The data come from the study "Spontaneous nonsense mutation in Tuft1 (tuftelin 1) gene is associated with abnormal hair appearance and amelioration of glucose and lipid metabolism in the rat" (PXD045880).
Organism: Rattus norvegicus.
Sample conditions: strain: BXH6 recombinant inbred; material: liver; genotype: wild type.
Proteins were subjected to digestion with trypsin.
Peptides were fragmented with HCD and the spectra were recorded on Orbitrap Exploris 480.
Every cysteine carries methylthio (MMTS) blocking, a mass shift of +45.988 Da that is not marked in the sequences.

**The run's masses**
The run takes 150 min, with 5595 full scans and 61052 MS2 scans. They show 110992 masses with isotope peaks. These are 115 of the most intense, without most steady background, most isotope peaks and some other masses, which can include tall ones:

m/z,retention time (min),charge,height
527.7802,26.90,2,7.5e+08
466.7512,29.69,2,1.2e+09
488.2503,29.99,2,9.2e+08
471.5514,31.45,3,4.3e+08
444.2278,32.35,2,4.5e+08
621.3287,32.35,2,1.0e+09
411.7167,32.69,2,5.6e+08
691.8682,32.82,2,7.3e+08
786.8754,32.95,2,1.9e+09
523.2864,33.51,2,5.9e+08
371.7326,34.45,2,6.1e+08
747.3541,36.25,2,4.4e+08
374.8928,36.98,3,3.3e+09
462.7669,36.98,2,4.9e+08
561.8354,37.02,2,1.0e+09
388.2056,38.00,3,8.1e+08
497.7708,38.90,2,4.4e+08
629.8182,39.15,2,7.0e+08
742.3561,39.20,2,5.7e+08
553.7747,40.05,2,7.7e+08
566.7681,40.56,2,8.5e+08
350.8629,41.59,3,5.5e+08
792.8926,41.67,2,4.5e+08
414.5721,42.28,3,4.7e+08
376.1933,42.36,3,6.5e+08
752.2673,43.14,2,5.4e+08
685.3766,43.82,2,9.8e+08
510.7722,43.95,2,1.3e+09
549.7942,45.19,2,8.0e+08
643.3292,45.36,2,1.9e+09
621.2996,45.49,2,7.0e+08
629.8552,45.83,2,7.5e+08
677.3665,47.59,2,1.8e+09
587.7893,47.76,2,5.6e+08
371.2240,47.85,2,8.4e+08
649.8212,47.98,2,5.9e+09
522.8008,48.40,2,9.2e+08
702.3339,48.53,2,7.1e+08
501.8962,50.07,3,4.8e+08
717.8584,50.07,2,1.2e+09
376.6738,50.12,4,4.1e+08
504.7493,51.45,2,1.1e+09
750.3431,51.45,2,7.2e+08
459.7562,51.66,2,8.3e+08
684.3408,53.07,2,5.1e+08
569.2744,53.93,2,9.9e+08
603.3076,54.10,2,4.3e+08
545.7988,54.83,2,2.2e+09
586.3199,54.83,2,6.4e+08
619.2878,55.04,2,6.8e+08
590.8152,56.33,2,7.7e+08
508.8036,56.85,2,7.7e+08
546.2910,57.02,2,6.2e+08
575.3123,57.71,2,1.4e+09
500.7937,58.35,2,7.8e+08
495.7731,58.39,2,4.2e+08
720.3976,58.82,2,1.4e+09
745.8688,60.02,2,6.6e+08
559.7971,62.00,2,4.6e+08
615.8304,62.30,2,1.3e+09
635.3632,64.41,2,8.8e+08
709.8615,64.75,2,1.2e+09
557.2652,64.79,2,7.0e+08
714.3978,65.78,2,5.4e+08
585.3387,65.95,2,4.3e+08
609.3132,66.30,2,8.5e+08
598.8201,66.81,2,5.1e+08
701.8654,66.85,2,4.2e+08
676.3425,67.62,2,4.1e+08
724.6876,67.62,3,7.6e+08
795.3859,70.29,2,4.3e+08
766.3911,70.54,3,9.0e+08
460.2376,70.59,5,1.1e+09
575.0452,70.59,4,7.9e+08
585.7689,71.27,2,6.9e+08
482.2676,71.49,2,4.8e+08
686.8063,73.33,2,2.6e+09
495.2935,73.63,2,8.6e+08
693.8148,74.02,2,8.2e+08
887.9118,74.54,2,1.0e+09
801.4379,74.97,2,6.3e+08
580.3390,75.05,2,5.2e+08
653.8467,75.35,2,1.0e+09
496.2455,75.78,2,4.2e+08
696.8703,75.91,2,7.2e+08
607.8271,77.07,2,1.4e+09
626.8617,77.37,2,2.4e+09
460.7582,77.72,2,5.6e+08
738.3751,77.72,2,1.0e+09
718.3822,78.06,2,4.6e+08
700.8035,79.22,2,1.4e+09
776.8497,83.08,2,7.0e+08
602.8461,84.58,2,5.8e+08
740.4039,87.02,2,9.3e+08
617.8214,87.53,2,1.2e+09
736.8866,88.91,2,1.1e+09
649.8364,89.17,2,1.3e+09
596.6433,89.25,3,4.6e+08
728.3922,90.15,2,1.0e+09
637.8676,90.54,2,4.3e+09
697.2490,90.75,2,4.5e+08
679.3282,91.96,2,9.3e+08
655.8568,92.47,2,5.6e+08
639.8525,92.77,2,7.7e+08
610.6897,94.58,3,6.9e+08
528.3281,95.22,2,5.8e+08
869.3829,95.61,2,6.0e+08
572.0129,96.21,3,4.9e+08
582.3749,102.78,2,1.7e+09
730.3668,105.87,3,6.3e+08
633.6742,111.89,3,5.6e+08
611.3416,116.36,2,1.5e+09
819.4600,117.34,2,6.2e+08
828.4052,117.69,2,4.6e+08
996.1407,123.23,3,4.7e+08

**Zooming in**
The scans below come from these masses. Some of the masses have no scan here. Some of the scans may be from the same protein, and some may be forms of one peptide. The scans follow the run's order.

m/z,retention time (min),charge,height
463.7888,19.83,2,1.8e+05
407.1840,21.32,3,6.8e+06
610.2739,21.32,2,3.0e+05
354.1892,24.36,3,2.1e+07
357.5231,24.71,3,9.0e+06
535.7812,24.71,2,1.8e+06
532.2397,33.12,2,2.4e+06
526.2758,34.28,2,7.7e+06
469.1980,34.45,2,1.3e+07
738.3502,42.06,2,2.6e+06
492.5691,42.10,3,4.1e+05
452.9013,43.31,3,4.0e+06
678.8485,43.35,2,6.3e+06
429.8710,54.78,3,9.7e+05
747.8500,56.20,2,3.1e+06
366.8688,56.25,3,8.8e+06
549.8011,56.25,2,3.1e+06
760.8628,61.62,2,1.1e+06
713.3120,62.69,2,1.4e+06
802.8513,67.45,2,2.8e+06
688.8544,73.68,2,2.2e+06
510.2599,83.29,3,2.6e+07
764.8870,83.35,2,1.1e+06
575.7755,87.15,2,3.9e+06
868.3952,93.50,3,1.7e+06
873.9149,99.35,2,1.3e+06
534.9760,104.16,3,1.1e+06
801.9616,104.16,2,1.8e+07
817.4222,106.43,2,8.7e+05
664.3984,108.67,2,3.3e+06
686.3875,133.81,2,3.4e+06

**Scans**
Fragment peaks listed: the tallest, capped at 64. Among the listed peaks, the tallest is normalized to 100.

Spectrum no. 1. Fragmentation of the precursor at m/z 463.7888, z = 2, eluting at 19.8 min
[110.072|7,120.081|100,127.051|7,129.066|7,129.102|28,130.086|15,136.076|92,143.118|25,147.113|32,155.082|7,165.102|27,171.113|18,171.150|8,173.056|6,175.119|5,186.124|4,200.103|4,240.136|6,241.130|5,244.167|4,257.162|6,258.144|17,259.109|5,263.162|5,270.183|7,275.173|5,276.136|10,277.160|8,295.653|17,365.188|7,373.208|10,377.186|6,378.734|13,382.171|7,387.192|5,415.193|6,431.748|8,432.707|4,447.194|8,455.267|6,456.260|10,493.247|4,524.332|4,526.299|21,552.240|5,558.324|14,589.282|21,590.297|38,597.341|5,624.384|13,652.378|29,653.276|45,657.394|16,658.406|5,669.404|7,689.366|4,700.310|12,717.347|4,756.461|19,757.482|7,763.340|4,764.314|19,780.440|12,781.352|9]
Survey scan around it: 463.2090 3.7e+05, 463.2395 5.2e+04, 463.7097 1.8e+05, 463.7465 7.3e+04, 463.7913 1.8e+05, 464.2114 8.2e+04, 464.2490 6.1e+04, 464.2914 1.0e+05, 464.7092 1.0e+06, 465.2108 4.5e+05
Fragment ions: 129.10 [y1-H2O]; 130.09 [y1-NH3]; 143.12 [a2]; 147.11 [y1]; 171.11 [b2]; 258.14 [y2-H2O]; 270.18 [b3]; 373.21 [y3]; 378.73 [y7++]; 558.32 [y5]; 657.39 [y6]; 756.46 [y7]
Peptide candidates:
#1 AVVVGKPEK | high
From: Haloacid dehalogenase-like hydrolase domain-containing protein 2 (Hdhd2, Q6AYR6)

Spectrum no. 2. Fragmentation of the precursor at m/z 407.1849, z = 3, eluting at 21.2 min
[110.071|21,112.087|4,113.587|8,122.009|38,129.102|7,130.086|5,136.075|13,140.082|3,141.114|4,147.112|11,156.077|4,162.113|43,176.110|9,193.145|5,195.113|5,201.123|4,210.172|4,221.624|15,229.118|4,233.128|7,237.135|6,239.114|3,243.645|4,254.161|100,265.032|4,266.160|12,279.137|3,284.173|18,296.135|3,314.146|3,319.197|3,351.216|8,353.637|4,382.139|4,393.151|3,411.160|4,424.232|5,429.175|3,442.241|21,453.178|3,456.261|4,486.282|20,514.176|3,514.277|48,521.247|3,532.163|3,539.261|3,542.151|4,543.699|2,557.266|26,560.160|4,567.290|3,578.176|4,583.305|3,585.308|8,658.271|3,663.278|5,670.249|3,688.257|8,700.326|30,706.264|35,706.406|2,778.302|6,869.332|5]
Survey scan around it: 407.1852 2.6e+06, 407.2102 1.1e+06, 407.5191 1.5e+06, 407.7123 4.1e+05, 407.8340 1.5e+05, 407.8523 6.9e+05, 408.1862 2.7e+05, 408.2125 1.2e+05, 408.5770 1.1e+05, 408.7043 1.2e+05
Fragment ions: 110.07 [imm H]; 112.09 [imm R-NH3]; 129.10 [y1-H2O]; 130.09 [y1-NH3]; 136.08 [imm Y]; 147.11 [y1]; 176.11 [b3++]; 195.11 [internal-PP]; 221.62 [y4++]; 237.14 [b2-NH3]; 239.11 [internal-TH]; 254.16 [b2]; 265.03 [internal-CD]; 266.16 [y2-H2O]; 279.14 [y5++]; 284.17 [y2]; 296.14 [internal-GTH]; 351.22 [b3]; 353.64 [y6++]; 411.16 [internal-DGTH]; 424.23 [y4-H2O]; 442.24 [y4]; 486.28 [a4]; 514.28 [b4]; 539.26 [y5-H2O]; 557.27 [y5]; 663.28 [b5]; 688.26 [y6-H2O]; 706.26 [y6]; 778.30 [b6]; 869.33 [y7]
Peptide candidates:
#1 RPPYCDGTHK | high
From: RCG33529, isoform CRA_c (rCG_33529, A6HIL3)

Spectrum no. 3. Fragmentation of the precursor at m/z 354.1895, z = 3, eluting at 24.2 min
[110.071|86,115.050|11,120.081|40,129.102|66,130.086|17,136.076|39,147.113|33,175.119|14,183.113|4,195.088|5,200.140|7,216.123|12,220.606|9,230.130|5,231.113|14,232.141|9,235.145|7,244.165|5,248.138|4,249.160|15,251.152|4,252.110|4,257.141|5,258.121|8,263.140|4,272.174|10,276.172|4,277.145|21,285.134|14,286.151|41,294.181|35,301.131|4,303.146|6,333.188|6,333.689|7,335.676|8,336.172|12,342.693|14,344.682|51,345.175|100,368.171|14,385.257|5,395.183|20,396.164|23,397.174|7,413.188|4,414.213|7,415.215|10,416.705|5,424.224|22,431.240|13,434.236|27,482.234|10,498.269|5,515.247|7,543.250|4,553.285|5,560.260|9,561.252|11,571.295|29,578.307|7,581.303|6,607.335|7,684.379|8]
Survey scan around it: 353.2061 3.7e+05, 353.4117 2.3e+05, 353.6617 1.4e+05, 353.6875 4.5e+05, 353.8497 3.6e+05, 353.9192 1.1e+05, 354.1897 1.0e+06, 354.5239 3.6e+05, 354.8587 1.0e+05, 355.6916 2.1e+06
Fragment ions: 110.07 [imm H]; 115.05 [b2]; 136.08 [imm Y]; 175.12 [y1]; 277.15 [y5-H2O++]; 286.15 [y5++]; 333.19 [y3]; 333.69 [y6-H2O++]; 342.69 [y6++]; 414.21 [internal-YLH]; 415.22 [y7-H2O++]; 424.22 [y7++]; 434.24 [y4]; 553.29 [y5-H2O]; 571.30 [y5]; 684.38 [y6]
Peptide candidates:
#1 GGVYLHTSAR | high
From: TBC1 domain family member 17 (Tbc1d17, A6JAS9)

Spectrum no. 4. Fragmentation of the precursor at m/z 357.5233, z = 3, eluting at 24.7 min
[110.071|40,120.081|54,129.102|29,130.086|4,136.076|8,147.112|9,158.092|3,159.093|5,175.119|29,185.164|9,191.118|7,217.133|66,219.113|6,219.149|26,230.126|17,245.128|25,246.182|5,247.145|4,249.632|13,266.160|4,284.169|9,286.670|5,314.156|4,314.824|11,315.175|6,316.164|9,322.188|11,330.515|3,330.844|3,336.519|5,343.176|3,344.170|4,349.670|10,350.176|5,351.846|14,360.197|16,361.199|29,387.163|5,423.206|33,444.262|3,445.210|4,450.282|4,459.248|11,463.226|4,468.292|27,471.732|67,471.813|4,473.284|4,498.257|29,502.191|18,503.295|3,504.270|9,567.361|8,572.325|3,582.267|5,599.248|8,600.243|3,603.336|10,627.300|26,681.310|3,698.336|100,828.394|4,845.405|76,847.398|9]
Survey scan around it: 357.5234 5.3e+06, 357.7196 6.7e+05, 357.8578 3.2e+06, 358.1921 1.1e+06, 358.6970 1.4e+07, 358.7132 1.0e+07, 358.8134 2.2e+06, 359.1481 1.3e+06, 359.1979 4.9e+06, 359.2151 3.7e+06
Fragment ions: 110.07 [imm H]; 120.08 [imm F]; 158.09 [y1-NH3]; 159.09 [imm W]; 175.12 [y1]; 191.12 [internal-FA-CO]; 217.13 [internal-PF-CO]; 219.11 [internal-FA]; 245.13 [internal-PF]; 249.63 [y3++]; 314.16 [y4++]; 314.82 [y7+++]; 316.16 [internal-PFA]; 344.17 [y2-NH3]; 349.67 [y5++]; 351.85 [precursor-NH3+++]; 361.20 [y2]; 423.21 [y6++]; 444.26 [b4]; 445.21 [internal-PFAE]; 471.73 [y7++]; 498.26 [y3]; 582.27 [internal-PFAEH]; 627.30 [y4]; 681.31 [y5-NH3]; 698.34 [y5]; 845.41 [y6]
Peptide candidates:
#1 KPFAEHWR | high
From: Succinate dehydrogenase [ubiquinone] flavoprotein subunit, mitochondrial (Sdha, Q920L2)

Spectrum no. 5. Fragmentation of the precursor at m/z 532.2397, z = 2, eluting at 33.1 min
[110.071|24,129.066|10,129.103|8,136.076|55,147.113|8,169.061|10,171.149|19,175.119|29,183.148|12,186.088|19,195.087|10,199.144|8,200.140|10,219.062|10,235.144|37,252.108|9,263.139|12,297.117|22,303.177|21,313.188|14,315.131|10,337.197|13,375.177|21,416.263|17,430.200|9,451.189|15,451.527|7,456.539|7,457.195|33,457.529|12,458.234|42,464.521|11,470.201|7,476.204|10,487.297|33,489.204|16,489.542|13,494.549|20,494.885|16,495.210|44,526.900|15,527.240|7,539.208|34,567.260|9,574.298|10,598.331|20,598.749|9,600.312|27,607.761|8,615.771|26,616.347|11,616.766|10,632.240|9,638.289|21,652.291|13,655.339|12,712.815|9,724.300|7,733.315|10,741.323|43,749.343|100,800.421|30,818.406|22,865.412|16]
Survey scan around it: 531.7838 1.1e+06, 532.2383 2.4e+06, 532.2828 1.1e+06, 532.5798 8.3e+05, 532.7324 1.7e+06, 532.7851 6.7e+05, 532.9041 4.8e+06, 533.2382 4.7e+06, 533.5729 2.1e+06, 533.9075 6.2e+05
Fragment ions: 169.06 [b2-H2O]; 175.12 [y1]; 297.12 [b3-H2O]; 303.18 [y2]; 315.13 [b3]; 375.18 [y6++]; 430.20 [y7-H2O++]; 539.21 [y4]; 652.29 [y5]; 749.34 [y6]
Peptide candidates:
#1 EGQPICSQR | high
From: Integrin beta-3 (Itgb3, Q8R2H2)

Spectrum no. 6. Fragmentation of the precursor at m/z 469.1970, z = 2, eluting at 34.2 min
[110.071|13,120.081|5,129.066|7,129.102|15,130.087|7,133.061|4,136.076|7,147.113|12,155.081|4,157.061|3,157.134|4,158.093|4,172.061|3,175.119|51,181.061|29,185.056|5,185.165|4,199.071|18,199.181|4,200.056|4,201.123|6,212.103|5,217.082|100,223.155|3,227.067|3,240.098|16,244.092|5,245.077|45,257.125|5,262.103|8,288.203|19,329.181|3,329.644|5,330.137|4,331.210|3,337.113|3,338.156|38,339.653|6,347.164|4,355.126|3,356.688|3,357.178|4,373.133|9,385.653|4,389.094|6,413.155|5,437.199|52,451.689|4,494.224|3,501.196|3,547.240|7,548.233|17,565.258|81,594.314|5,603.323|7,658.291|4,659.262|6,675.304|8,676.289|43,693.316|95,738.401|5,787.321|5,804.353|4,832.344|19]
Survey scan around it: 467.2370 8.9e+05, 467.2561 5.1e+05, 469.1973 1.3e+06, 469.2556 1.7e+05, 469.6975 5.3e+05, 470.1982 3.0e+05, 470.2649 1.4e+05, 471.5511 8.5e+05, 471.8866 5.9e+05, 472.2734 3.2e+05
Fragment ions: 158.09 [y1-NH3]; 175.12 [y1]; 217.08 [a2]; 227.07 [b2-H2O]; 245.08 [b2]; 257.13 [internal-QQ]; 288.20 [y2]; 347.16 [y5++]; 355.13 [b3-H2O]; 373.13 [b3]; 437.20 [y3]; 501.20 [b4]; 548.23 [y4-NH3]; 565.26 [y4]; 676.29 [y5-NH3]; 693.32 [y5]; 804.35 [y6-H2O]
Peptide candidates:
#1 DEQQCLR | high
From: Delta(14)-sterol reductase TM7SF2 (Tm7sf2, A6HZC6)

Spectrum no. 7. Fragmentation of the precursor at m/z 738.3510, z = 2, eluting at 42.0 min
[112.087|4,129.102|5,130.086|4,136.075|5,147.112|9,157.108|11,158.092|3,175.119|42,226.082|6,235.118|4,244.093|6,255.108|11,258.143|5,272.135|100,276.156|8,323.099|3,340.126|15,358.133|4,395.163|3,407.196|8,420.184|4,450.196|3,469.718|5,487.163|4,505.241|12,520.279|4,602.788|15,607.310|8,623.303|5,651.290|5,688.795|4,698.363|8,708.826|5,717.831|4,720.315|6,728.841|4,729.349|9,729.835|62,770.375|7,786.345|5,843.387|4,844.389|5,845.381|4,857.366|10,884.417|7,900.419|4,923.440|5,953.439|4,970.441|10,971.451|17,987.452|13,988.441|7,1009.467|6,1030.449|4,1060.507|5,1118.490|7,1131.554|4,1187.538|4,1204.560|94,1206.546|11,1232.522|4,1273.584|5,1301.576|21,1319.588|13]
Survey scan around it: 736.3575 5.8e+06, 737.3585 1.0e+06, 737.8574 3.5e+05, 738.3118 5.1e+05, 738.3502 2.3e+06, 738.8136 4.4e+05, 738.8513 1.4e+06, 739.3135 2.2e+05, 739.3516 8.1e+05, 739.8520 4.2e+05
Fragment ions: 112.09 [imm R-NH3]; 136.08 [imm Y]; 157.11 [y1-H2O]; 158.09 [y1-NH3]; 175.12 [y1]; 235.12 [internal-PH]; 255.11 [b2-NH3]; 272.14 [b2]; 420.18 [b7++]; 450.20 [y3-NH3]; 469.72 [b8++]; 505.24 [b9++]; 602.79 [y10++]; 651.29 [b11++]; 729.35 [precursor-H2O++]; 729.84 [precursor-NH3++]; 857.37 [y7]; 970.44 [y8]; 1009.47 [b9]; 1187.54 [y10-NH3]; 1204.56 [y10]; 1273.58 [a11]; 1301.58 [b11]; 1319.59 [y11]
Peptide candidates:
#1 RDPHLACVAYER | high
From: Clathrin heavy chain 1 (Cltc, P11442)

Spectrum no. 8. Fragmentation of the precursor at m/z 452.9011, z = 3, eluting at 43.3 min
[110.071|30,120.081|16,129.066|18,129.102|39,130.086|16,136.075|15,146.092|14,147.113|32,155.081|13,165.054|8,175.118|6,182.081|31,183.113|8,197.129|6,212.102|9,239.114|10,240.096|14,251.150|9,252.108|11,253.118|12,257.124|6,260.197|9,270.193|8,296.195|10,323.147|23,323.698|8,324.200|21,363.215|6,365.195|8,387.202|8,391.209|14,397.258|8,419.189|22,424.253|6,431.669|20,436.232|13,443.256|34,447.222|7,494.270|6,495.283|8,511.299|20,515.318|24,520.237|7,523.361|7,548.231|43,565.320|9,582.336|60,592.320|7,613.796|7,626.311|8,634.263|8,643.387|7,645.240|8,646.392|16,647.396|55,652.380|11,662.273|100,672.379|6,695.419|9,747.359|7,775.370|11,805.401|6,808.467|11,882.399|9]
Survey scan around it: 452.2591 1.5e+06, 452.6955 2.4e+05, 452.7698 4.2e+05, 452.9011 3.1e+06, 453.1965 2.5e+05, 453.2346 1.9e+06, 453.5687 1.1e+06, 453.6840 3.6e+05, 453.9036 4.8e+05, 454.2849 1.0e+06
Fragment ions: 110.07 [imm H]; 129.10 [y1-H2O]; 130.09 [y1-NH3]; 147.11 [y1]; 260.20 [y2]; 270.19 [b2]; 323.15 [internal-ANH]; 365.20 [internal-NHL]; 397.26 [y3]; 419.19 [b3]; 436.23 [internal-IANH]; 447.22 [precursor-NH3+++]; 494.27 [y4-NH3]; 511.30 [y4]; 520.24 [a4]; 548.23 [b4]; 582.34 [y5]; 662.27 [b5]; 695.42 [y6]
Peptide candidates:
#1 RLCENIANHLK | high
From: Catalase (Cat, P04762)

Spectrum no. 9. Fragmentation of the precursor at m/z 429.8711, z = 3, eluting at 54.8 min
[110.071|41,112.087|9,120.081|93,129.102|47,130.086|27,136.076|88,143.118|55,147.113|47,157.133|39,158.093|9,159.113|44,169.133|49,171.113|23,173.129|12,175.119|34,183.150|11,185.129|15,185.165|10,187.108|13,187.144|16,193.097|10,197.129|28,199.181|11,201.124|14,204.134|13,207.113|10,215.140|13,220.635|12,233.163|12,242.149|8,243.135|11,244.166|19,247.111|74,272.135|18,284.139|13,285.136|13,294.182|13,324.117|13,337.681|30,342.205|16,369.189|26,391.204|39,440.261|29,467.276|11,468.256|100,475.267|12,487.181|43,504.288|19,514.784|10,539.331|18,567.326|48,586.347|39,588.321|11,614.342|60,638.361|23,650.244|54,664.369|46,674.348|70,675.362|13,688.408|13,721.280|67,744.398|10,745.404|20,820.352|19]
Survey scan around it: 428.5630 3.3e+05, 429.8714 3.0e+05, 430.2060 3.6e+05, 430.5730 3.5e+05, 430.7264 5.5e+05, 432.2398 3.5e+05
Fragment ions: 112.09 [imm R-NH3]; 136.08 [imm Y]; 158.09 [y1-NH3]; 175.12 [y1]; 272.14 [b2]; 324.12 [y2]; 369.19 [b3]; 440.26 [a4]; 468.26 [b4]; 487.18 [y3]; 539.33 [a5]; 567.33 [b5]; 638.36 [b6]; 650.24 [y4]; 721.28 [y5]; 820.35 [y6]
Peptide candidates:
#1 RDPVVAYYCR | high
From: Vacuolar protein sorting-associated protein VTA1 homolog (Vta1, A6JP73)

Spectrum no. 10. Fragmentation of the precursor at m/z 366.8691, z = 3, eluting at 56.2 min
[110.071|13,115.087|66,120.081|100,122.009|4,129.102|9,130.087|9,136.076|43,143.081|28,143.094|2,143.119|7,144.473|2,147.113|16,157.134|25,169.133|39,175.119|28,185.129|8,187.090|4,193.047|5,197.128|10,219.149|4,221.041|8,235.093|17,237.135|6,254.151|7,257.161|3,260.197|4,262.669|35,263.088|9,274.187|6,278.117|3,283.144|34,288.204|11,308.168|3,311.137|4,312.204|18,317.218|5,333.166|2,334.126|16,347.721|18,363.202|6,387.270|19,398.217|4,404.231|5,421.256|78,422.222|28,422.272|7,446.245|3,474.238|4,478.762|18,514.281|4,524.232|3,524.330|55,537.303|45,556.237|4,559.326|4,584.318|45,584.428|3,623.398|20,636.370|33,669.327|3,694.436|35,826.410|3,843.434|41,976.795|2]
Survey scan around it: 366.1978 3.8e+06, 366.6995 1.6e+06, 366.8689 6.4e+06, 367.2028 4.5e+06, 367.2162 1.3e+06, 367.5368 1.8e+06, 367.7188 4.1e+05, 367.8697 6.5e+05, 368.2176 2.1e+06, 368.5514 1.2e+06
Fragment ions: 110.07 [imm H]; 115.09 [a2]; 143.08 [b2]; 157.13 [internal-AL-CO]; 175.12 [y1]; 185.13 [internal-AL]; 193.05 [internal-CA-CO]; 221.04 [internal-CA]; 235.09 [internal-LC-CO]; 237.14 [internal-VH]; 262.67 [y4++]; 263.09 [internal-LC]; 288.20 [y2]; 312.20 [y5++]; 334.13 [internal-ALC]; 347.72 [y6++]; 387.27 [y3]; 422.22 [y7++]; 478.76 [y8++]; 514.28 [y9++]; 524.33 [y4]; 623.40 [y5]; 694.44 [y6]; 826.41 [y7-NH3]; 843.43 [y7]
Peptide candidates:
#1 AALCAVHVIR | high
From: AP-1 complex subunit gamma (Ap1g1, A0A8I5Y697)

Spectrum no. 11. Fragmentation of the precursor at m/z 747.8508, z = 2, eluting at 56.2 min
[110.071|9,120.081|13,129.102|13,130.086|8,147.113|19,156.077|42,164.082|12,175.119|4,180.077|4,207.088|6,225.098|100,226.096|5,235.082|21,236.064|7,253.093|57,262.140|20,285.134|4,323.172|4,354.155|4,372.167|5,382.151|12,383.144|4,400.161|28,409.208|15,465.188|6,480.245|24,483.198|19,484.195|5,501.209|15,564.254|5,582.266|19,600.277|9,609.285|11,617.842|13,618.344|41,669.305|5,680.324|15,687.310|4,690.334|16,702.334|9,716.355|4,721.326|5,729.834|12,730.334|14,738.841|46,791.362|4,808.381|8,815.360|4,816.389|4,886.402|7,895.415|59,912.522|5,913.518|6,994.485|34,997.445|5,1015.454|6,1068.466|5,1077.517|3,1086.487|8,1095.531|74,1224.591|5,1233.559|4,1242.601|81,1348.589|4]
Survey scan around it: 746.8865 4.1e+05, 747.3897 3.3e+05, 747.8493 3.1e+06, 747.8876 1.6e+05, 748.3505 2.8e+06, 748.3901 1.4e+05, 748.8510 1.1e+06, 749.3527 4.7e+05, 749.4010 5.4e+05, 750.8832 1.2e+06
Fragment ions: 110.07 [imm H]; 120.08 [imm F]; 129.10 [y1-H2O]; 130.09 [y1-NH3]; 147.11 [y1]; 262.14 [y2]; 409.21 [y3]; 582.27 [y9-NH3++]; 680.32 [b5]; 738.84 [precursor-H2O++]; 815.36 [y6]; 1068.47 [b8-H2O]; 1086.49 [b8]; 1233.56 [b9]; 1348.59 [b10]
Peptide candidates:
#1 QWIDHGYWFDK | medium
From: Dynein axonemal heavy chain 3 (Dnah3, A0A8I6GLR7), if the peptide is right

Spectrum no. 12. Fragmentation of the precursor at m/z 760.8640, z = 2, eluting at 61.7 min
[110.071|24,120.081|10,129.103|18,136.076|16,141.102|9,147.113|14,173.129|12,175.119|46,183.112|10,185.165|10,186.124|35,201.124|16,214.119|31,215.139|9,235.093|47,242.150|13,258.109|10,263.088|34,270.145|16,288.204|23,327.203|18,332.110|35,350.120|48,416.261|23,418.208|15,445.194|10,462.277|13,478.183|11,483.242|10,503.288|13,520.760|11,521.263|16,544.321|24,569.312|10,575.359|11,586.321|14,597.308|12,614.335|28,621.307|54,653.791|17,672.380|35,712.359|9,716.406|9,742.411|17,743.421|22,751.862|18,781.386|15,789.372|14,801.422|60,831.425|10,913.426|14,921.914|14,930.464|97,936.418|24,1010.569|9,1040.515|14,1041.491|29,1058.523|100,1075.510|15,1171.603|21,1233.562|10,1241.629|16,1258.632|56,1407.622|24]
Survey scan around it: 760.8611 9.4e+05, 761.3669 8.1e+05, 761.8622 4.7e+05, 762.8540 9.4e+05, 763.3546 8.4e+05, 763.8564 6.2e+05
Fragment ions: 173.13 [internal-SL-CO]; 175.12 [y1]; 183.11 [internal-SL-H2O]; 201.12 [internal-SL]; 235.09 [a2]; 242.15 [internal-LQ]; 258.11 [internal-QE]; 263.09 [b2]; 288.20 [y2]; 332.11 [b3-H2O]; 350.12 [b3]; 416.26 [y3]; 445.19 [b4-H2O]; 520.76 [y8-H2O++]; 544.32 [y4]; 621.31 [y10-NH3++]; 672.38 [y5]; 751.86 [precursor-H2O++]; 801.42 [y6]; 930.46 [y7]; 1040.52 [y8-H2O]; 1041.49 [y8-NH3]; 1058.52 [y8]; 1171.60 [y9]; 1258.63 [y10]
Peptide candidates:
#1 ICSLQEEQQQLR | high
From: RUN and FYVE domain-containing protein 1 (Rufy1, F1LR42)

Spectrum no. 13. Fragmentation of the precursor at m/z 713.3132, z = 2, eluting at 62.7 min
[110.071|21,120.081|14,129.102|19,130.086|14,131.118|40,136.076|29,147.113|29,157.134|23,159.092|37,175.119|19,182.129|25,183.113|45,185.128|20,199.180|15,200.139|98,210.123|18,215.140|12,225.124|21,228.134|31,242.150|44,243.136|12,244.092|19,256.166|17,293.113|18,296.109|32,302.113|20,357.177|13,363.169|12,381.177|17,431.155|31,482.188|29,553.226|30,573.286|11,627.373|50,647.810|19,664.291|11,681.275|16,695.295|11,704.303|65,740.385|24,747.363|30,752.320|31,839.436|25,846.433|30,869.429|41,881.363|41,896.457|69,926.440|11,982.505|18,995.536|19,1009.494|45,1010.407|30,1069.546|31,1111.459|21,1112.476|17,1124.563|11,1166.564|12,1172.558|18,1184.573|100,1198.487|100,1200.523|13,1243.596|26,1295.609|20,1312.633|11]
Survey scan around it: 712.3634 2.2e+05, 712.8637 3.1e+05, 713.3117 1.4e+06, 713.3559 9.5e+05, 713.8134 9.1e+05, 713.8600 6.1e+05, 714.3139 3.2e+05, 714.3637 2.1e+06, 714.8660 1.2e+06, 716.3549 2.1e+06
Fragment ions: 129.10 [y1-H2O]; 130.09 [y1-NH3]; 147.11 [y1]; 159.09 [imm W]; 200.14 [a2]; 210.12 [b2-H2O]; 228.13 [b2]; 296.11 [y2]; 482.19 [y3]; 553.23 [y4]; 704.30 [precursor-H2O++]; 752.32 [y6]; 881.36 [y7]; 1010.41 [y8]; 1111.46 [y9]; 1198.49 [y10]
Peptide candidates:
#1 QVSTEEAQAWCK | high
From: Ras-related protein Rab-9A (Rab9a, Q99P75)

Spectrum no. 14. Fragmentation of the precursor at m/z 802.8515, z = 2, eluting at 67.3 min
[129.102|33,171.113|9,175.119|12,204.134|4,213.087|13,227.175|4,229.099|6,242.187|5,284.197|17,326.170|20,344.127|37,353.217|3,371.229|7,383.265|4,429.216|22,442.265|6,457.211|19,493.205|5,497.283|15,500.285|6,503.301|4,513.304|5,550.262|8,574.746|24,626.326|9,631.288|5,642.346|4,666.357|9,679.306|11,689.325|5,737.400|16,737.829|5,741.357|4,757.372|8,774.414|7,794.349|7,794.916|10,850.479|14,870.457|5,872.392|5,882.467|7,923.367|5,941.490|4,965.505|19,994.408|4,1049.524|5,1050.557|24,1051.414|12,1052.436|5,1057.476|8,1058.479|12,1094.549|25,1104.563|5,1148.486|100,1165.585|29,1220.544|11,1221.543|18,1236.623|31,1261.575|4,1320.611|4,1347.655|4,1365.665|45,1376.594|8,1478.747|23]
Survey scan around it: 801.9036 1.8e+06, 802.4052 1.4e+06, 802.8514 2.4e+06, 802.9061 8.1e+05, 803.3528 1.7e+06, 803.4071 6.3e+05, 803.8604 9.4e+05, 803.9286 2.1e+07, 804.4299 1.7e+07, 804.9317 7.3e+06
Fragment ions: 175.12 [y1]; 229.10 [b2]; 326.17 [internal-PDL]; 344.13 [b3]; 429.22 [a4]; 457.21 [b4]; 550.26 [y4]; 574.75 [y10++]; 631.29 [y11++]; 679.31 [y5]; 923.37 [y7]; 994.41 [y8]; 1148.49 [y10]; 1261.58 [y11]; 1376.59 [y12]
Peptide candidates:
#1 MPDLPGAEDEPYDR | high
From: Kynurenine--oxoglutarate transaminase 1 (Kyat1, Q08415)

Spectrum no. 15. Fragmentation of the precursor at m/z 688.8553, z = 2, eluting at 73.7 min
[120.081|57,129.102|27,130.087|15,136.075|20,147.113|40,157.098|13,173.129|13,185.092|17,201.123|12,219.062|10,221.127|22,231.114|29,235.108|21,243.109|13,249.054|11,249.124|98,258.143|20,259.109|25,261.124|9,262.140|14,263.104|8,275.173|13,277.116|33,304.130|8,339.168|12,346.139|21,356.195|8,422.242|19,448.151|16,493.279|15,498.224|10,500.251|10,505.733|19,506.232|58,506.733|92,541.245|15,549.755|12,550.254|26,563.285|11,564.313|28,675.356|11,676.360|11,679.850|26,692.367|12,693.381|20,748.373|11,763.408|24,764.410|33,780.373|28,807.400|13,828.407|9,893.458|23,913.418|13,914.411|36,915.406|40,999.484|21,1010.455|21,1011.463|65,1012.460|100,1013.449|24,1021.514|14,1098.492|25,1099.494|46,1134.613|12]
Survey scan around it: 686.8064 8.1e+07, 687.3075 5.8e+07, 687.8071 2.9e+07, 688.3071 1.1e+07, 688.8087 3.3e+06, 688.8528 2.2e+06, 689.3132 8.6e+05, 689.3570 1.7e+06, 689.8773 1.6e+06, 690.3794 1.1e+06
Fragment ions: 129.10 [y1-H2O]; 130.09 [y1-NH3]; 147.11 [y1]; 243.11 [b2]; 339.17 [b3-NH3]; 356.20 [b3]; 679.85 [precursor-H2O++]; 780.37 [y7]; 893.46 [y8]; 1021.51 [y9]; 1134.61 [y10]
Peptide candidates:
#1 QNLQICVQVASK | fairly high
From: a variant or close relative of Clathrin heavy chain 1 (Cltc, P11442)

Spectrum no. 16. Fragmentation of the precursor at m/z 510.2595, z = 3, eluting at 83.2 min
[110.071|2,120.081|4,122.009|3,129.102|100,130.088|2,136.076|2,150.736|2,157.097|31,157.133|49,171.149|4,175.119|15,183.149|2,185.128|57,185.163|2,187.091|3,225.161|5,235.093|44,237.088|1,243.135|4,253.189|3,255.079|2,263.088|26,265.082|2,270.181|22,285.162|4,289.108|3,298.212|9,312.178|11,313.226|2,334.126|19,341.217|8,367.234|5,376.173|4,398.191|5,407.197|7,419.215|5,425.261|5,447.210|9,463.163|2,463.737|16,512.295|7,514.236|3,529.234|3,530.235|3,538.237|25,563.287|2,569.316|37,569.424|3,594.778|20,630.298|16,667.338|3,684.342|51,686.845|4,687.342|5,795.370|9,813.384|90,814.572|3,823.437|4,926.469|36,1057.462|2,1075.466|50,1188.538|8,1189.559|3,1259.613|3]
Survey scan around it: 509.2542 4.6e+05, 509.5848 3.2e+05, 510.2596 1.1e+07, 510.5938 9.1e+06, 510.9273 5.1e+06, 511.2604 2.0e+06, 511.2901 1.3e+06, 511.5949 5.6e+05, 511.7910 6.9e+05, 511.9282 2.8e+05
Fragment ions: 110.07 [imm H]; 129.10 [a2]; 157.10 [b2]; 157.13 [internal-IA-CO]; 175.12 [y1]; 185.13 [internal-IA]; 235.09 [internal-LC-CO]; 243.14 [internal-IE]; 263.09 [internal-LC]; 270.18 [b3]; 285.16 [y5++]; 298.21 [internal-IAL]; 312.18 [y2]; 313.23 [a4]; 334.13 [internal-ALC]; 341.22 [b4]; 376.17 [internal-LCI]; 398.19 [y7-H2O++]; 407.20 [y7++]; 425.26 [y3]; 447.21 [internal-IALC]; 463.74 [y8++]; 512.30 [y4]; 529.23 [y9-H2O++]; 538.24 [y9++]; 569.32 [y5]; 594.78 [y10++]; 630.30 [y11++]; 684.34 [y6]; 686.85 [y12++]; 687.34 [y12++ iso1]; 795.37 [y7-H2O]; 813.38 [y7]; 926.47 [y8]; 1057.46 [y9-H2O]; 1075.47 [y9]
Peptide candidates:
#1 GVIALCIEDGSIHR | high
From: Succinate dehydrogenase [ubiquinone] flavoprotein subunit, mitochondrial (Sdha, Q920L2)

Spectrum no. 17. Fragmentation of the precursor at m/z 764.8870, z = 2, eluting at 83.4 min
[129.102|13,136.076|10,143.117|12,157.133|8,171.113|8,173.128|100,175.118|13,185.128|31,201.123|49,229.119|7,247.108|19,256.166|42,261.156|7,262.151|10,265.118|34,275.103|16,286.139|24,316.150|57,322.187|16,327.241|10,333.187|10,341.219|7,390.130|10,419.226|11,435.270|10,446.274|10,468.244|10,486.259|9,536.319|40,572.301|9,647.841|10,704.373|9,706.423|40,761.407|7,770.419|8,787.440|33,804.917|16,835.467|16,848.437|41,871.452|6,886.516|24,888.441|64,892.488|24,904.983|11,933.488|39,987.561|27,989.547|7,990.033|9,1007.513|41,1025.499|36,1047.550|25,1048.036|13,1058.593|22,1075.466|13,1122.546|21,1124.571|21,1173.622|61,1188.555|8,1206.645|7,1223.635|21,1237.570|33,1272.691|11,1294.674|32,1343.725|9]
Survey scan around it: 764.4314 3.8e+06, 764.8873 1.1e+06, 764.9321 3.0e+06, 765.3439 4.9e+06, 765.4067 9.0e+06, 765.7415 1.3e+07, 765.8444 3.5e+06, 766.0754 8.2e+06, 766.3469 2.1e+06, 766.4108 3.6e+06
The same neutral mass as scan 16, at another charge and at about the same time. Shared peaks include scan 16's b4, y1 and y9.
Fragment ions: 129.10 [a2]; 175.12 [y1]; 341.22 [b4]; 1075.47 [y9]; 1188.56 [y10]
Peptide candidates:
#1 GVIALCIEDGSIHR | low
From: Succinate dehydrogenase [ubiquinone] flavoprotein subunit, mitochondrial (Sdha, Q920L2), if the peptide is right
Looks chimeric with: LAAVDATVNQVLASR, charge 2, m/z 764.43; its peaks: 185.13 [b2]; 256.17 [b3]; 262.15 [y2]; 333.19 [y3]; 446.27 [y4]; 787.44 [y7]; 886.52 [y8]; 987.56 [y9]; 1058.59 [y10]; 1173.62 [y11]; 1272.69 [y12]; 1343.73 [y13]

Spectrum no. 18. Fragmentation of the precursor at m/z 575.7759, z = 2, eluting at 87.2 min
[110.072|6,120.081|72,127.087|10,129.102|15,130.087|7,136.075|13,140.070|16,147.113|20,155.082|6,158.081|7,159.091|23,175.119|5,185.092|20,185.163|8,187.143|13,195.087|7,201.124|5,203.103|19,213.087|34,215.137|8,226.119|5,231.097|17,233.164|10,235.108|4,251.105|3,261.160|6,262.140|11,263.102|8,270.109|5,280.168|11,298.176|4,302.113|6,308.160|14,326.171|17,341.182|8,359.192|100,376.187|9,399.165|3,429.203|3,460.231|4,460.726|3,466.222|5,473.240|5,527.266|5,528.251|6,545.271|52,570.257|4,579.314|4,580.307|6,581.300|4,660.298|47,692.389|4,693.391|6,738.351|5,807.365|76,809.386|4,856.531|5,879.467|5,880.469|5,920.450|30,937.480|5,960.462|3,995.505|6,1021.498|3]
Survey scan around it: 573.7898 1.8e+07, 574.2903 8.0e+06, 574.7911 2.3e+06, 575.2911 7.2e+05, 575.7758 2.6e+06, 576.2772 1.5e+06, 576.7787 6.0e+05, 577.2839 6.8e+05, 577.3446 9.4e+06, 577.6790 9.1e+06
Fragment ions: 120.08 [imm F]; 129.10 [y1-H2O]; 130.09 [y1-NH3]; 147.11 [y1]; 159.09 [imm W]; 187.14 [internal-TL-CO]; 203.10 [a2]; 213.09 [b2-H2O]; 215.14 [internal-TL]; 231.10 [b2]; 233.16 [internal-LF-CO]; 235.11 [internal-FD-CO]; 261.16 [internal-LF]; 262.14 [y2]; 263.10 [internal-FD]; 302.11 [internal-DW]; 326.17 [b3-H2O]; 341.18 [y3-H2O]; 359.19 [y3]; 376.19 [internal-LFD]; 399.17 [internal-DWP]; 460.73 [y7++]; 473.24 [b4-H2O]; 527.27 [y4-H2O]; 545.27 [y4]; 660.30 [y5]; 807.37 [y6]; 920.45 [y7]; 1021.50 [y8]
Peptide candidates:
#1 ETLFDWPDK | high
From: Cysteine dioxygenase type 1 (Cdo1, P21816)

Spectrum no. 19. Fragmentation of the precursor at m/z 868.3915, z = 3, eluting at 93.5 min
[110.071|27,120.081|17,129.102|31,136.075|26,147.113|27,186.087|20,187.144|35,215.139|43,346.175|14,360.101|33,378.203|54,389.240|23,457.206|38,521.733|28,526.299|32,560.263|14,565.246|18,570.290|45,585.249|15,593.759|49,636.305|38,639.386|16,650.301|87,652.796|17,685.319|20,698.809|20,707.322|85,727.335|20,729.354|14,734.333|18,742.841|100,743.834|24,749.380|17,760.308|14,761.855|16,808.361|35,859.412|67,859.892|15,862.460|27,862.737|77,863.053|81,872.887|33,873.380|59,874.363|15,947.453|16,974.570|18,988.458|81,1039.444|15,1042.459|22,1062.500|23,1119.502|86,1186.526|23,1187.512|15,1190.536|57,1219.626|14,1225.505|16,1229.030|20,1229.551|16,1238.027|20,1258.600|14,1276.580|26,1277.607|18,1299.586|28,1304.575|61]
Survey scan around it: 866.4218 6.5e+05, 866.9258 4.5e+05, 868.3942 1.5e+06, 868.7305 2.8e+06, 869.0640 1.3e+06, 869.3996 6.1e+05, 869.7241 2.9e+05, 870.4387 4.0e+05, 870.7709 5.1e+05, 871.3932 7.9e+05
Fragment ions: 110.07 [imm H]; 129.10 [y1-H2O]; 147.11 [y1]; 186.09 [internal-NA]; 389.24 [y3]; 457.21 [b7++]; 521.73 [b8++]; 526.30 [y4]; 565.25 [b9++]; 585.25 [b10-NH3++]; 593.76 [b10++]; 639.39 [y5]; 650.30 [b11++]; 652.80 [y11++]; 698.81 [b12-NH3++]; 707.32 [b12++]; 727.34 [b6]; 734.33 [b13-NH3++]; 742.84 [b13++]; 808.36 [b14++]; 859.41 [y7]; 872.89 [b15++]; 988.46 [y8]; 1039.44 [b18++]; 1042.46 [b8]; 1119.50 [y9]; 1186.53 [b10]; 1190.54 [y10]; 1229.03 [b21++]; 1238.03 [y21++]; 1299.59 [b11]; 1304.58 [y11]
Peptide candidates:
#1 KPDRDDWESGLNAMECALHLEK | high
From: a variant or close relative of Ferritin heavy chain (Fth1, P19132)

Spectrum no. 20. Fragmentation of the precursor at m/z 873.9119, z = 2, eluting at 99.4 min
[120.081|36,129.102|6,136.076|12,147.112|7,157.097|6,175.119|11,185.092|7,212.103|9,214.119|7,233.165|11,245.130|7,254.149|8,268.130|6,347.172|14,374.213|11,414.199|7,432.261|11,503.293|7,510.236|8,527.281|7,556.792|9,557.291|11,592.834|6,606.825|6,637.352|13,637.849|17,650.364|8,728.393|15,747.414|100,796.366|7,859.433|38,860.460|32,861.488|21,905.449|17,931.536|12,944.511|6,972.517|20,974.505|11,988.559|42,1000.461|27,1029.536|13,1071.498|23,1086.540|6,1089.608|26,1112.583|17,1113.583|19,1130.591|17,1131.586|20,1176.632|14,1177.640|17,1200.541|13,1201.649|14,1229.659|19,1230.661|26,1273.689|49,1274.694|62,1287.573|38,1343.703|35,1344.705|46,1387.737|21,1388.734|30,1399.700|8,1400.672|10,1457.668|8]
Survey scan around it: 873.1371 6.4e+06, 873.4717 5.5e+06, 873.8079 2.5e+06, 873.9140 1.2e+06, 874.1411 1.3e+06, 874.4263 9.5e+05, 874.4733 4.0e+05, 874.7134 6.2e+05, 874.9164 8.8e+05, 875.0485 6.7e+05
Fragment ions: 120.08 [imm F]; 129.10 [y1-H2O]; 147.11 [y1]; 347.17 [b4]; 510.24 [y4]; 796.37 [y7]; 1000.46 [y9]; 1071.50 [y10]; 1200.54 [y11]; 1287.57 [y12]; 1400.67 [y13]; 1457.67 [y14]
Peptide candidates:
#1 AAFGLSEAGFNTACLTK | high
From: Succinate dehydrogenase [ubiquinone] flavoprotein subunit, mitochondrial (Sdha, Q920L2)

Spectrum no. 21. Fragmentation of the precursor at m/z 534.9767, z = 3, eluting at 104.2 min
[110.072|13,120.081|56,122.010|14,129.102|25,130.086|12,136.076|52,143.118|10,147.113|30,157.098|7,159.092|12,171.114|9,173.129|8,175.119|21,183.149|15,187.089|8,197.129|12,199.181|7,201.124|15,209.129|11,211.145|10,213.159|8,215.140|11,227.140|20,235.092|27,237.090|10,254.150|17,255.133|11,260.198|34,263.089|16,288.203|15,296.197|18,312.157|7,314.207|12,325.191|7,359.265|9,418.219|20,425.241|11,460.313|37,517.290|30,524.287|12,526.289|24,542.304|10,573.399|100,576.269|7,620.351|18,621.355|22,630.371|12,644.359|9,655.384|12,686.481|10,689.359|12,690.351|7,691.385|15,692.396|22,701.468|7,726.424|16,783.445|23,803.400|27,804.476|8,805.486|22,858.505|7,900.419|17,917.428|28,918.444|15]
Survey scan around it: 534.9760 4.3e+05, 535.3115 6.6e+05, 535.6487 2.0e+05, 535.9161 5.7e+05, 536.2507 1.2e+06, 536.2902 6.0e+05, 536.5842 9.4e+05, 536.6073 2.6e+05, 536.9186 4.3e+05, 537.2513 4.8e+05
Fragment ions: 129.10 [y1-H2O]; 130.09 [y1-NH3]; 136.08 [imm Y]; 147.11 [y1]; 183.15 [a2]; 211.15 [b2]; 260.20 [y2]; 296.20 [internal-LTV-H2O]; 312.16 [internal-PVD]; 314.21 [internal-LTV]; 359.27 [y3]; 425.24 [b4]; 460.31 [y4]; 526.29 [b5]; 573.40 [y5]; 576.27 [internal-PVDTY]; 686.48 [y6]; 689.36 [b6]; 803.40 [b7]; 900.42 [b8-NH3]; 917.43 [b8]
Peptide candidates:
#1 IPVDTYNNILTVLK | high
From: Vacuolar protein sorting-associated protein 35 (Vps35, A0A8I6AI89)

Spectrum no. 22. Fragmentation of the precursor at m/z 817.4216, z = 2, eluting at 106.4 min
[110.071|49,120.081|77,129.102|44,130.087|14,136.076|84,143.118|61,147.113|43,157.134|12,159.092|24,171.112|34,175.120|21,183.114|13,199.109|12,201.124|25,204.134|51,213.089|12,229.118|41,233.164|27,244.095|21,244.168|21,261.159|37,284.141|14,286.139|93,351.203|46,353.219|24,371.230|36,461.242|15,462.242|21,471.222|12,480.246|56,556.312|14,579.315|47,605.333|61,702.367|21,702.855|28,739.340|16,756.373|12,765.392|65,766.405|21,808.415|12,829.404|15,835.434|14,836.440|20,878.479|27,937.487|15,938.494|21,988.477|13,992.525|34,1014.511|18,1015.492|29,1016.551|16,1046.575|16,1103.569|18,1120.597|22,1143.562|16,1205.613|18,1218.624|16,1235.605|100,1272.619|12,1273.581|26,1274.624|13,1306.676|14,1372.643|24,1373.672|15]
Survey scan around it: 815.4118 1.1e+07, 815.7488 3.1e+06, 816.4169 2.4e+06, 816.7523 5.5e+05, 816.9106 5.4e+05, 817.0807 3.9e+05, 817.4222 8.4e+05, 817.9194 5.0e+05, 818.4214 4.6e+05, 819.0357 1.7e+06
Fragment ions: 120.08 [imm F]; 129.10 [y1-H2O]; 130.09 [y1-NH3]; 143.12 [internal-GI-CO]; 147.11 [y1]; 159.09 [imm W]; 171.11 [internal-GI]; 201.12 [a2]; 204.13 [y2]; 229.12 [b2]; 244.10 [internal-DQ]; 286.14 [b3]; 351.20 [y3]; 471.22 [internal-IDQN]; 480.25 [y4]; 579.32 [y5]; 765.39 [y6]; 808.42 [precursor-H2O++]; 878.48 [y7]; 992.53 [y8]; 1235.61 [y10]
Peptide candidates:
#1 LDGIDQNLWVEFGK | high
From: Kynurenine--oxoglutarate transaminase 1 (Kyat1, Q08415)

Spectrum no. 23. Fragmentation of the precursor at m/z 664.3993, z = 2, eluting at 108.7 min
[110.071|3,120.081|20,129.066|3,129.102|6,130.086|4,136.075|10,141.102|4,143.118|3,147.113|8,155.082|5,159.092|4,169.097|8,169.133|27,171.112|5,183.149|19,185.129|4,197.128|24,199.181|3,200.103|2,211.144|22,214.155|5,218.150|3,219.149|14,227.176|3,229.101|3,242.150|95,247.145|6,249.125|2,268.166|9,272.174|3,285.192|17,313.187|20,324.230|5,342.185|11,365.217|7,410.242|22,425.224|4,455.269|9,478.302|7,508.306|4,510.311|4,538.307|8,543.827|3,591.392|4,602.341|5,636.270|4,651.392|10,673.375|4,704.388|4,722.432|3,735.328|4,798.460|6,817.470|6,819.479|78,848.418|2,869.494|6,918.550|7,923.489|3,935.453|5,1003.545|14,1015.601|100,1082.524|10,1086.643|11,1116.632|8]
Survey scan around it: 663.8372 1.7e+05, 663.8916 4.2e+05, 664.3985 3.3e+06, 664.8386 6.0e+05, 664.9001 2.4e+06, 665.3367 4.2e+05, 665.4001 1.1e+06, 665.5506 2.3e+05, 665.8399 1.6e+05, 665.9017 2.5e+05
Fragment ions: 120.08 [imm F]; 129.07 [b2]; 129.10 [y1-H2O]; 130.09 [y1-NH3]; 141.10 [internal-AP-CO]; 143.12 [internal-GL-CO]; 147.11 [y1]; 169.10 [internal-AP]; 169.13 [internal-PV-CO]; 171.11 [internal-GL]; 185.13 [internal-LA]; 197.13 [internal-PV]; 199.18 [internal-II-CO]; 214.16 [a3]; 218.15 [y2]; 227.18 [internal-II]; 229.10 [internal-PM]; 242.15 [b3]; 268.17 [internal-APV]; 285.19 [a4]; 313.19 [b4]; 342.19 [internal-PMI]; 365.22 [y3]; 410.24 [b5]; 425.22 [internal-PVPM]; 455.27 [internal-PMII]; 478.30 [y4]; 508.31 [y9++]; 538.31 [internal-PVPMI]; 543.83 [y10++]; 591.39 [y5]; 602.34 [internal-PMIIF]; 651.39 [internal-PVPMII]; 673.38 [internal-PMIIFA]; 722.43 [y6]; 819.48 [y7]; 918.55 [y8]; 1015.60 [y9]; 1086.64 [y10]
Peptide candidates:
#1 AGLAPVPMIIFAK | high
From: Uroporphyrinogen decarboxylase (Urod, A0A9K3Y7K6)

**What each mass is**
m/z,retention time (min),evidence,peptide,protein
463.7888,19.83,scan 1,AVVVGKPEK,Hdhd2
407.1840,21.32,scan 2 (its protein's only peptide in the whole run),RPPYCDGTHK,"RCG33529, isoform CRA_c (A6HIL3) (rests on one peptide)"
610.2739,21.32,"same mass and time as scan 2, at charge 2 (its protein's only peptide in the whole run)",RPPYCDGTHK,"RCG33529, isoform CRA_c (A6HIL3) (rests on one peptide)"
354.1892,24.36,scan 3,GGVYLHTSAR,Tbc1d17
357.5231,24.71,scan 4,KPFAEHWR,Sdha
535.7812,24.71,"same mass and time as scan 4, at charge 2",KPFAEHWR,Sdha
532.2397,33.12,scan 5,EGQPICSQR,Itgb3
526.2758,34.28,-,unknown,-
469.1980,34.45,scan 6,DEQQCLR,Tm7sf2
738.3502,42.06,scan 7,RDPHLACVAYER,Cltc
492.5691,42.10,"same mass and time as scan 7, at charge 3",RDPHLACVAYER,Cltc
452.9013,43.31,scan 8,RLCENIANHLK,Cat
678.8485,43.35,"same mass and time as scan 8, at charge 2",RLCENIANHLK,Cat
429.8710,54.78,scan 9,RDPVVAYYCR,Vta1
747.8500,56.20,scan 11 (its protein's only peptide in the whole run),QWIDHGYWFDK (uncertain),"Dnah3, if the peptide is right (rests on one peptide)"
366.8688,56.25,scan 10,AALCAVHVIR,Ap1g1
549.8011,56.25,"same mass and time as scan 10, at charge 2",AALCAVHVIR,Ap1g1
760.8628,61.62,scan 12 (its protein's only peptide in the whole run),ICSLQEEQQQLR,Rufy1 (rests on one peptide)
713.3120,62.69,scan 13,QVSTEEAQAWCK,Rab9a
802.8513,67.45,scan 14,MPDLPGAEDEPYDR,Kyat1
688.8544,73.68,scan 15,QNLQICVQVASK,a variant or close relative of Cltc
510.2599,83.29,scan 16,GVIALCIEDGSIHR,Sdha
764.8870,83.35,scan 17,GVIALCIEDGSIHR (uncertain),"Sdha, if the peptide is right"
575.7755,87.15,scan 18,ETLFDWPDK,Cdo1
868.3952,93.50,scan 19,KPDRDDWESGLNAMECALHLEK,a variant or close relative of Fth1
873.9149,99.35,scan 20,AAFGLSEAGFNTACLTK,Sdha
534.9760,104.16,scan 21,IPVDTYNNILTVLK,Vps35
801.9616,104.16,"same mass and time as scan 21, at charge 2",IPVDTYNNILTVLK,Vps35
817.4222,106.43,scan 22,LDGIDQNLWVEFGK,Kyat1
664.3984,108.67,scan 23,AGLAPVPMIIFAK,Urod
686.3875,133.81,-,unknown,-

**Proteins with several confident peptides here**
- Scans 4, 16 and 20: 3 peptides of Succinate dehydrogenase [ubiquinone] flavoprotein subunit, mitochondrial (Sdha, Q920L2). These scans cover residues 68-84, 225-238 and 608-615 of its 656 residues. Scan 17 may belong here too.
- Scans 7 and 15: 2 peptides of Clathrin heavy chain 1 (Cltc, P11442) or of its close relatives.
- Scans 14 and 22: 2 peptides of Kynurenine--oxoglutarate transaminase 1 (Kyat1, Q08415). These scans cover residues 10-23 and 351-364 of its 423 residues.